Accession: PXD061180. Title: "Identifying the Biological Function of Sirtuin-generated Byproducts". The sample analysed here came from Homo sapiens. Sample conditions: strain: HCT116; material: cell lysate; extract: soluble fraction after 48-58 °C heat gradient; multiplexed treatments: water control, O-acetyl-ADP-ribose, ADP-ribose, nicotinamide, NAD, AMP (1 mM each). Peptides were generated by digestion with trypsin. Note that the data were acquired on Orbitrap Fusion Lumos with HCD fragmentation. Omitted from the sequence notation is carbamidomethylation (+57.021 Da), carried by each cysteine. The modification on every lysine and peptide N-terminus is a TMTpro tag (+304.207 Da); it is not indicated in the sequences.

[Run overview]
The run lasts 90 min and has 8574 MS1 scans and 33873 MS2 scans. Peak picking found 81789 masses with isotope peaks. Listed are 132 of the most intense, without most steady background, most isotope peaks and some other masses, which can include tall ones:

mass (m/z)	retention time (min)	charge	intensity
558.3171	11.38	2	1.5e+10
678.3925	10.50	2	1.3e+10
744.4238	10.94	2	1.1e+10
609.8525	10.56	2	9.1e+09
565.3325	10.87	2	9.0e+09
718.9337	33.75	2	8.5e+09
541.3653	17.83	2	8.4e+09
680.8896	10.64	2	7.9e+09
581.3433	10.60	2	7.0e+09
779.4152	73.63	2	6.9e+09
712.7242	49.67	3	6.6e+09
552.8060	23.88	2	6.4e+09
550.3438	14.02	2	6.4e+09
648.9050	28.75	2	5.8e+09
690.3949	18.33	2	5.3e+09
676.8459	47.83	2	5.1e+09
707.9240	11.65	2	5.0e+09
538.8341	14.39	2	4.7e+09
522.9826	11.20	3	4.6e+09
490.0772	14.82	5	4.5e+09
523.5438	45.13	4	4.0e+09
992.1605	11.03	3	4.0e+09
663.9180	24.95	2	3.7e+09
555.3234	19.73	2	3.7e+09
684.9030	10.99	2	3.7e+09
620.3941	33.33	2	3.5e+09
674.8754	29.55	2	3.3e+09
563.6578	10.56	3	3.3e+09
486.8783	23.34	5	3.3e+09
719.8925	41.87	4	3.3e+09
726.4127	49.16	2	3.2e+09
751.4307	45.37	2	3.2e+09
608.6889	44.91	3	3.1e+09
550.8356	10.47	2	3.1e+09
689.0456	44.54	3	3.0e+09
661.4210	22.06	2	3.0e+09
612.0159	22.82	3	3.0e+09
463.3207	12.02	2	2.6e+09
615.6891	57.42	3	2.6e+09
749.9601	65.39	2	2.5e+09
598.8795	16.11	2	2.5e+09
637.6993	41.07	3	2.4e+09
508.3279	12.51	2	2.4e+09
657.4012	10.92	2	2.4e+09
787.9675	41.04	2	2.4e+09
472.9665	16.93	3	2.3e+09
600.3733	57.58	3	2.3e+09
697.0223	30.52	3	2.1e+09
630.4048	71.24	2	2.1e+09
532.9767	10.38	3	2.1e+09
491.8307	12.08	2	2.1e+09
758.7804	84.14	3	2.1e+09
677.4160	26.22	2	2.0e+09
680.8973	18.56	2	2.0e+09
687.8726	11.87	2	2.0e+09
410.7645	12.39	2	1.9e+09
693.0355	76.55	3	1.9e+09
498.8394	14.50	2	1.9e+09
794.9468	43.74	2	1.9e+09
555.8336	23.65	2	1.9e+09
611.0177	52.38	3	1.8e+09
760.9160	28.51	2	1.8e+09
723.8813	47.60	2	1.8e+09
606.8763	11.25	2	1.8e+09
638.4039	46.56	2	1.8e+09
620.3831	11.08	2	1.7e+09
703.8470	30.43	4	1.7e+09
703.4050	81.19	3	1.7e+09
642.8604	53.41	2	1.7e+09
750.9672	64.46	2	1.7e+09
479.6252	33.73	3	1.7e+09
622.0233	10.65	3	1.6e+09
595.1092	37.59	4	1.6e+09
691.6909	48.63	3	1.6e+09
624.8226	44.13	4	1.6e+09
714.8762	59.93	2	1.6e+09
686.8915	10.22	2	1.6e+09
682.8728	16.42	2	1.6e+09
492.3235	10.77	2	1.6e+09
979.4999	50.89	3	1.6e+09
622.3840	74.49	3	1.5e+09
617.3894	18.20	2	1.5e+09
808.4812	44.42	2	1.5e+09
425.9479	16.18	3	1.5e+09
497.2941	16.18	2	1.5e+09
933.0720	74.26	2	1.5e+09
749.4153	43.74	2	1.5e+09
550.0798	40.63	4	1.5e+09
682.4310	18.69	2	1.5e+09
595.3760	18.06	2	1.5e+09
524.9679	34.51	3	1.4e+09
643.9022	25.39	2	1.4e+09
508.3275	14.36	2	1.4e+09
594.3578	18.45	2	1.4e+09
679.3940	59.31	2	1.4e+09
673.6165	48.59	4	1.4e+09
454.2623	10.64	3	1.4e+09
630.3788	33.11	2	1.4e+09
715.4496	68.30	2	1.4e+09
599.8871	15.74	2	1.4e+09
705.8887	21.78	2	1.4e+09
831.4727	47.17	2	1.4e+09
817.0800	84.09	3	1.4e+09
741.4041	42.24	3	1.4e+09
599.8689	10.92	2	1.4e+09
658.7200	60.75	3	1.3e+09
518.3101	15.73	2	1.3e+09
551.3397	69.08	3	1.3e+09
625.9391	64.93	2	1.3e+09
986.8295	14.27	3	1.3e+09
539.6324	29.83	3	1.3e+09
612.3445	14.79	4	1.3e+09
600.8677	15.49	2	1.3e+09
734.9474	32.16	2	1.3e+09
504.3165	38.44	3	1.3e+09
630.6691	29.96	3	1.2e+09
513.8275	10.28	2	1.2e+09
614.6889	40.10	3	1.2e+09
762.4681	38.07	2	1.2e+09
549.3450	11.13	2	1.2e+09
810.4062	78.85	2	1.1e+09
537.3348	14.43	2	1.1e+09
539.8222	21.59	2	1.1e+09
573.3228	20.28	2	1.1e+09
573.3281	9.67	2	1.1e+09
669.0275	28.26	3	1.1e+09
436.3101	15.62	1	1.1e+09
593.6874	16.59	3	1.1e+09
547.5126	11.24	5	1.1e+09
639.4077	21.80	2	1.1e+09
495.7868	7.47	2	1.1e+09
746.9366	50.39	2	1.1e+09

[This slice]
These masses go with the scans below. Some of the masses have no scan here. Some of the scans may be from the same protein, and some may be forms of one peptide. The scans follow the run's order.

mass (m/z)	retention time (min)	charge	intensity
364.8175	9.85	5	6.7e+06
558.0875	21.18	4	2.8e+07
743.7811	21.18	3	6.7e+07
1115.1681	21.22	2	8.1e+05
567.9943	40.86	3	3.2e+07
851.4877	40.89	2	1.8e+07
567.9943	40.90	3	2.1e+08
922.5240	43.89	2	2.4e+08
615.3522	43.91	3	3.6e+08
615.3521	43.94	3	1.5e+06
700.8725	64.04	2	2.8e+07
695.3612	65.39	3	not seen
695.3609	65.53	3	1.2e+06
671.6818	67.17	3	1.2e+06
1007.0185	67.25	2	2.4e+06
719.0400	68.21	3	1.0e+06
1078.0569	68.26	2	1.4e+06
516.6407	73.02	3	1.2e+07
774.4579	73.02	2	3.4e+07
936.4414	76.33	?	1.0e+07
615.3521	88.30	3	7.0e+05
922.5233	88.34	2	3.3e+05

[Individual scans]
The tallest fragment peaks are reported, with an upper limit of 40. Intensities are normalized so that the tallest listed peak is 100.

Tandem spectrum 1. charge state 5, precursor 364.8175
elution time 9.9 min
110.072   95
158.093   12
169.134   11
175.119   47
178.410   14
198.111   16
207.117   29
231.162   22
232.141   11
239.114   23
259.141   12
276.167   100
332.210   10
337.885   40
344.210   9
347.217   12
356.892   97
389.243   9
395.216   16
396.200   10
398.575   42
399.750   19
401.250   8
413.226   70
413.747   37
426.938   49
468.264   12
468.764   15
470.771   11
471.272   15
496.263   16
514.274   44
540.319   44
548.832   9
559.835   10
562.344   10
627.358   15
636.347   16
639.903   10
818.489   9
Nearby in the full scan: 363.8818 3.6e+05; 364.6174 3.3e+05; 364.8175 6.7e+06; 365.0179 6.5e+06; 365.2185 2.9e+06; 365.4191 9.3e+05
Fragment matches: 110.072 Imm-H, 158.093 y1-NH3, 175.119 y1, 198.111 y3-H2O²⁺, 207.117 y3²⁺, 231.162 b1²⁺, 239.114 internal TH, 259.141 y2-NH3, 276.167 y2, 344.210 b3²⁺, 347.217 b6³⁺, 395.216 y3-H2O, 396.200 y3-NH3, 398.575 b8³⁺, 413.226 y3, 413.747 b4-NH3²⁺, 496.263 y4-H2O, 514.274 y4, 540.319 b7-NH3²⁺, 548.832 b7²⁺, 627.358 y5, 636.347 internal PERPVG
Rank 1: RPERPVGPLTHTR 99%
Source protein: SH3 domain-containing kinase-binding protein 1 (SH3KBP1, Q96B97)

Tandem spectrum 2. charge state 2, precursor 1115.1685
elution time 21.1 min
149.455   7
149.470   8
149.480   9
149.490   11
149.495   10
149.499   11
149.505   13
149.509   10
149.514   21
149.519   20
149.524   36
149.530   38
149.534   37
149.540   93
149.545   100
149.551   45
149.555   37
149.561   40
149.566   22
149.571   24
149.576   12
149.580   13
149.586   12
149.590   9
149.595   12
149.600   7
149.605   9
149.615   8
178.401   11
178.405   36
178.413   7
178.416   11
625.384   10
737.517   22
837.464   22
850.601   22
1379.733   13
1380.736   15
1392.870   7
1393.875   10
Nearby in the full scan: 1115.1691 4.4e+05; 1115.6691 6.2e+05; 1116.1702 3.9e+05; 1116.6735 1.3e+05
Fragment matches: 625.384 y3, 737.517 b1, 837.464 y5, 850.601 b2, 1379.733 y11, 1380.736 y11 isotope, 1392.870 b8, 1393.875 b8 isotope
Rank 1: KLPATTATPDSSK 90%
Source protein: SH3 domain-containing kinase-binding protein 1 (SH3KBP1, Q96B97)

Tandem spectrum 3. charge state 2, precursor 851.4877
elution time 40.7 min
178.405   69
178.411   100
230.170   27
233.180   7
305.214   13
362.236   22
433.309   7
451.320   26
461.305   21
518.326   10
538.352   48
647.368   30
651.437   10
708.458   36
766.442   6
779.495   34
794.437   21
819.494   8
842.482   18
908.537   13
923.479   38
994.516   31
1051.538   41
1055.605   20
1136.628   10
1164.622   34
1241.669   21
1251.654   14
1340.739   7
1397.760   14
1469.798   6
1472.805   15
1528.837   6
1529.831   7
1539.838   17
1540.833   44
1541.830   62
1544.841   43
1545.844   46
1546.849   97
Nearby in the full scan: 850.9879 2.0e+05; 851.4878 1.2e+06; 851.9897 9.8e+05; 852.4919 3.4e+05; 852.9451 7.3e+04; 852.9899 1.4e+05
Fragment matches: 305.214 tag ion, 362.236 b1, 433.309 a2, 451.320 y1, 461.305 b2, 518.326 b3, 538.352 y2, 647.368 b4, 651.437 y3, 708.458 y4, 766.442 a5, 779.495 y5, 794.437 b5, 842.482 parent-H2O²⁺, 908.537 y6, 923.479 b6, 994.516 b7, 1051.538 b8, 1055.605 y7, 1136.628 a9, 1164.622 b9, 1241.669 y9, 1251.654 b10, 1340.739 y10
Rank 1: GVGEFEAGISK 99%
Source protein: Elongation factor 1-alpha 1 (EEF1A1, P68104) (or a close relative)

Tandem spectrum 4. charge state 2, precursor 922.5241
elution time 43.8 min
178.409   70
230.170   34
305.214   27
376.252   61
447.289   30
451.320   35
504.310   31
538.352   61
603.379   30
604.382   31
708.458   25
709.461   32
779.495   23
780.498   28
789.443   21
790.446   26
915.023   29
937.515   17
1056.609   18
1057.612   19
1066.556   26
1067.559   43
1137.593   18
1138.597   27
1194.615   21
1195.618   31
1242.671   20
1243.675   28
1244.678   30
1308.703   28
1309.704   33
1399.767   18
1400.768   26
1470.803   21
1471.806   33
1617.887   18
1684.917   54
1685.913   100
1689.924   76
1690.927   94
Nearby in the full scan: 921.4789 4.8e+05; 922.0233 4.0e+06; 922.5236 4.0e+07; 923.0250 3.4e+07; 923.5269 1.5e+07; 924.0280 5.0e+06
Against scan 3, the neutral mass is about 142.07 Da heavier. Recurring here: scan 3's y1, y2, y4 and y5. Shifted by that mass: that scan's b1 to 504.310 (b3 here), b2 to 603.379 (b4 here), b4 to 789.443 (b6 here).
Fragment matches: 305.214 tag ion, 376.252 b1, 447.289 b2, 451.320 y1, 504.310 b3, 538.352 y2, 603.379 b4, 708.458 y4, 779.495 y5, 789.443 b6
Rank 1: AAGVGEFEAGISK 99%
Source protein: Elongation factor 1-alpha 1 (EEF1A1, P68104) (or a close relative)

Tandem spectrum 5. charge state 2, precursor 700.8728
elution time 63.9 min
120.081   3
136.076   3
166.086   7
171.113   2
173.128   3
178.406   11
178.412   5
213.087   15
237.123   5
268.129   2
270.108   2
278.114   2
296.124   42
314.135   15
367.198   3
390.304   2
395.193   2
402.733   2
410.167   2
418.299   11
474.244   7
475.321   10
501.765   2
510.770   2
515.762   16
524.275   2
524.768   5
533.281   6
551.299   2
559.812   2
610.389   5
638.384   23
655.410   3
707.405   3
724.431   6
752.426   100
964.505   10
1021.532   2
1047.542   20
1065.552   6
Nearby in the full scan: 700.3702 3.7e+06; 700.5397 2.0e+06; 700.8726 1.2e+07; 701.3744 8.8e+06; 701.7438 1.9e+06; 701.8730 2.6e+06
Fragment matches: 120.081 Imm-F, 136.076 Imm-Y, 166.086 y1, 171.113 internal VA, 213.087 internal PD, 237.123 y2, 278.114 internal YN, 296.124 internal PDT-H2O, 314.135 internal PDT, 390.304 a1, 418.299 b1, 475.321 b2, 610.389 a3, 638.384 b3, 724.431 a4, 752.426 b4, 964.505 b6, 1047.542 b7-H2O, 1065.552 b7
Rank 1: IGYNPDTVAF 99%
Source protein: Elongation factor 1-alpha 1 (EEF1A1, P68104) (or a close relative)

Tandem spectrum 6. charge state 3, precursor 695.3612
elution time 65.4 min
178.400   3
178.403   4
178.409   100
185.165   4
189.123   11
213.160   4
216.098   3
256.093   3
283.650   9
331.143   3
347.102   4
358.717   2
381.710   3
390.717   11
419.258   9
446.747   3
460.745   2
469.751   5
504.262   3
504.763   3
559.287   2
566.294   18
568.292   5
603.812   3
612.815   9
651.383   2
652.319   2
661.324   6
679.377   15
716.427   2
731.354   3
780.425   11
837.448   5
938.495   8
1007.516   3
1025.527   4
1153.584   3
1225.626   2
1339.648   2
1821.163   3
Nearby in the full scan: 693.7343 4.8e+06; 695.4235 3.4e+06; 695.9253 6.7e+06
Fragment matches: 189.123 y2, 331.143 internal CAV, 347.102 internal ADC, 419.258 b1, 566.294 b2, 651.383 a3, 679.377 b3, 716.427 b4-CH4SO, 780.425 b4, 837.448 b5, 938.495 b6, 1007.516 b7-H2O, 1025.527 b7, 1153.584 b8, 1339.648 b10
Rank 1: NM(+15.99)ITGTSQADCAVLIVA 99%
Source protein: Elongation factor 1-alpha 1 (EEF1A1, P68104) (or a close relative)

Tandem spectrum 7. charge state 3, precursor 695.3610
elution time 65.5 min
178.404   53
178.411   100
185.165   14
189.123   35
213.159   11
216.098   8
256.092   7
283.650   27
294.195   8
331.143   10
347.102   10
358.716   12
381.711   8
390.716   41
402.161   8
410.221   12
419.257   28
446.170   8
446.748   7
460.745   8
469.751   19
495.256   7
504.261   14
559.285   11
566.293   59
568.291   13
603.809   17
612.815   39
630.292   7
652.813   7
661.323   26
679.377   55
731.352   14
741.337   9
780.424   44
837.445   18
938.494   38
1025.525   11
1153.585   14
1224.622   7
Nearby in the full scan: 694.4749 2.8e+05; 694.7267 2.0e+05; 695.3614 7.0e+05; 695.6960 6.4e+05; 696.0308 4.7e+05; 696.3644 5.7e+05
The same precursor as scan 6 and at about the same time. The peaks in common include that scan's b2, b3, b4, b5, b6, b7, b8 and y2.
Fragment matches: 189.123 y2, 331.143 internal CAV, 347.102 internal ADC, 402.161 internal SQAD, 419.257 b1, 446.170 internal DCAV, 566.293 b2, 679.377 b3, 780.424 b4, 837.445 b5, 938.494 b6, 1025.525 b7, 1153.585 b8, 1224.622 b9
Rank 1: NM(+15.99)ITGTSQADCAVLIVA 99%
Source protein: Elongation factor 1-alpha 1 (EEF1A1, P68104) (or a close relative)

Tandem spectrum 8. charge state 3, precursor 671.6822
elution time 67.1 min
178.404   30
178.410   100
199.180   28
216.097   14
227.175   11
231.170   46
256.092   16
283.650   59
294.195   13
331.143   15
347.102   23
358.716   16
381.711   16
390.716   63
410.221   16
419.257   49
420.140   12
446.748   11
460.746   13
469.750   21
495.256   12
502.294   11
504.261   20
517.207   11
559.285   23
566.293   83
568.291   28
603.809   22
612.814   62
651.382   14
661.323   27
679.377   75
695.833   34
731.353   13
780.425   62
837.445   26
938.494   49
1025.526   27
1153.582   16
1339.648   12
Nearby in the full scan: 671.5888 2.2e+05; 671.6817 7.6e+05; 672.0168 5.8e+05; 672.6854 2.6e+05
Against scan 7, the neutral mass is about 71.04 Da lighter. Shared peaks include scan 7's b1, b2, b3, b4, b5, b6, b7 and b8.
Fragment matches: 231.170 y2, 331.143 internal CAV, 347.102 internal ADC, 419.257 b1, 502.294 b2-CH4SO, 566.293 b2, 651.382 a3, 679.377 b3, 780.425 b4, 837.445 b5, 938.494 b6, 1025.526 b7, 1153.582 b8, 1339.648 b10
Rank 1: NM(+15.99)ITGTSQADCAVLIV 99%
Source protein: Elongation factor 1-alpha 1 (EEF1A1, P68104) (or a close relative)

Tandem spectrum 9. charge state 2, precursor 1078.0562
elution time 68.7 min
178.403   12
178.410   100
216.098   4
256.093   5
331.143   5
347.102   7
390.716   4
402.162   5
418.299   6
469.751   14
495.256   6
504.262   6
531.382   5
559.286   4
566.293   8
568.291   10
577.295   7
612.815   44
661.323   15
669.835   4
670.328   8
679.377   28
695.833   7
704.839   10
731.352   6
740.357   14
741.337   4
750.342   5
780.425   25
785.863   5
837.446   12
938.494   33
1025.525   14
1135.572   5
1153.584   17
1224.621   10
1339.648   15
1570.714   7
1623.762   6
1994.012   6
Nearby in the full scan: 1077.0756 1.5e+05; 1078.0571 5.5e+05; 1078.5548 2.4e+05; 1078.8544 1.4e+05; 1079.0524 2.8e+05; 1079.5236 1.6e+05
Relative to scan 6, this peptide measures about 71.04 Da heavier. The peaks in common include scan 6's b2, b3, b4, b5, b6, b7, b8 and b10.
Fragment matches: 331.143 internal CAV, 347.102 internal ADC, 402.162 internal SQAD, 566.293 b2, 679.377 b3, 780.425 b4, 837.446 b5, 938.494 b6, 1025.525 b7, 1135.572 b8-H2O, 1153.584 b8, 1224.621 b9, 1339.648 b10, 1570.714 b12
Rank 1: NM(+15.99)ITGTSQADCAVLIVAA 99%
Source protein: Elongation factor 1-alpha 1 (EEF1A1, P68104) (or a close relative)

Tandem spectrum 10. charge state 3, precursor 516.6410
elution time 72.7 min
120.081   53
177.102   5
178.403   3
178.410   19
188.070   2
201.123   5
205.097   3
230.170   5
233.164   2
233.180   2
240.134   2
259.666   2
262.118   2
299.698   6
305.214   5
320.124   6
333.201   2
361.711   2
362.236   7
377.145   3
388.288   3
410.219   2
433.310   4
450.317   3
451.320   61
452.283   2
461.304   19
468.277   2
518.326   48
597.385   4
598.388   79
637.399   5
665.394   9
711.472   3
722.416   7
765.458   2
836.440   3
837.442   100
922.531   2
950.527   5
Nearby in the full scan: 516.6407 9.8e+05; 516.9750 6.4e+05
Fragment matches: 120.081 Imm-F, 177.102 internal GF-CO, 205.097 internal GF, 262.118 internal GFG, 299.698 y2²⁺, 305.214 tag ion, 320.124 internal FGD, 362.236 b1, 377.145 internal GFGD, 433.310 a2, 451.320 y1, 461.304 b2, 518.326 b3, 598.388 y2, 637.399 a4, 665.394 b4, 711.472 y3, 722.416 b5, 837.442 b6, 922.531 a7, 950.527 b7
Rank 1: GVGFGDIFK 99%
Source protein: SH3 domain-containing kinase-binding protein 1 (SH3KBP1, Q96B97)

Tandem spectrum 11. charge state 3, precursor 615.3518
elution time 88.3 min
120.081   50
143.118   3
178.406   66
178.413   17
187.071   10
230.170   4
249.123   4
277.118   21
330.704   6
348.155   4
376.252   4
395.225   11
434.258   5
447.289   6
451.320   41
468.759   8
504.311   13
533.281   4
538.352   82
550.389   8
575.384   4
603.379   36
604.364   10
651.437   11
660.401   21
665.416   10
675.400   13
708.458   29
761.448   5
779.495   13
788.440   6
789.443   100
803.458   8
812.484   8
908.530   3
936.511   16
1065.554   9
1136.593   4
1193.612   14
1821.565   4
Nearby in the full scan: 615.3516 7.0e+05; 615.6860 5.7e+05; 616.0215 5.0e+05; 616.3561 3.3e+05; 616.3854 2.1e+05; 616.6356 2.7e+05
The same neutral mass as scan 4, at another charge, but 45 min later. Shared peaks include scan 4's b2, b3, b4, b6, y1, y2, y4 and y5.
Fragment matches: 120.081 Imm-F, 187.071 internal GE, 249.123 internal EF-CO, 277.118 internal EF, 348.155 internal FEA, 376.252 b1, 447.289 b2, 451.320 y1, 504.311 b3, 538.352 y2, 575.384 a4, 603.379 b4, 651.437 y3, 660.401 b5, 708.458 y4, 761.448 a6, 779.495 y5, 789.443 b6, 908.530 y6, 936.511 b7, 1065.554 b8, 1136.593 b9, 1193.612 b10
Rank 1: AAGVGEFEAGISK 99%
Source protein: Elongation factor 1-alpha 1 (EEF1A1, P68104) (or a close relative)

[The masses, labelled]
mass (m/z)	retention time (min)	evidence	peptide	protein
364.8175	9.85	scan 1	RPERPVGPLTHTR	SH3KBP1
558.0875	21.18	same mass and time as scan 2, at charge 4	KLPATTATPDSSK	SH3KBP1
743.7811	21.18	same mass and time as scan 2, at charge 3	KLPATTATPDSSK	SH3KBP1
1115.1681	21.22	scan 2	KLPATTATPDSSK	SH3KBP1
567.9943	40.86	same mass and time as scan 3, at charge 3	GVGEFEAGISK	EEF1A1 (or a close relative)
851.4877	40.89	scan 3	GVGEFEAGISK	EEF1A1 (or a close relative)
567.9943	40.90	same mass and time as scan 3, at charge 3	GVGEFEAGISK	EEF1A1 (or a close relative)
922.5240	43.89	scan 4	AAGVGEFEAGISK	EEF1A1 (or a close relative)
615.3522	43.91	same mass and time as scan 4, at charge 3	AAGVGEFEAGISK	EEF1A1 (or a close relative)
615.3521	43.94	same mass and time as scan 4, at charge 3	AAGVGEFEAGISK	EEF1A1 (or a close relative)
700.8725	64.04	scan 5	IGYNPDTVAF	EEF1A1 (or a close relative)
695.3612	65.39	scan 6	NM(+15.99)ITGTSQADCAVLIVA	EEF1A1 (or a close relative)
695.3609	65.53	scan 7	NM(+15.99)ITGTSQADCAVLIVA	EEF1A1 (or a close relative)
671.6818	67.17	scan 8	NM(+15.99)ITGTSQADCAVLIV	EEF1A1 (or a close relative)
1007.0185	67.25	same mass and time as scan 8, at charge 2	NM(+15.99)ITGTSQADCAVLIV	EEF1A1 (or a close relative)
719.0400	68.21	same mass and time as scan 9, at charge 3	NM(+15.99)ITGTSQADCAVLIVAA	EEF1A1 (or a close relative)
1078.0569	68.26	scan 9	NM(+15.99)ITGTSQADCAVLIVAA	EEF1A1 (or a close relative)
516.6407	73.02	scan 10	GVGFGDIFK	SH3KBP1
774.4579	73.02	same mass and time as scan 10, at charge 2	GVGFGDIFK	SH3KBP1
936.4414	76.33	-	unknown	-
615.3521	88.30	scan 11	AAGVGEFEAGISK	EEF1A1 (or a close relative)
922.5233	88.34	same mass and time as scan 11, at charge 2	AAGVGEFEAGISK	EEF1A1 (or a close relative)

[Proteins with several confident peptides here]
- Scans 1, 2 and 10: 3 peptides of SH3 domain-containing kinase-binding protein 1 (SH3KBP1, Q96B97). These scans cover residues 212-220, 247-259 and 421-433 of its 665 residues.
- Scans 3, 4, 5, 6, 7, 8, 9 and 11: 6 peptides of Elongation factor 1-alpha 1 (EEF1A1, P68104). These scans cover residues 101-129 and 181-190 of its 462 residues. Each could also come from a close relative.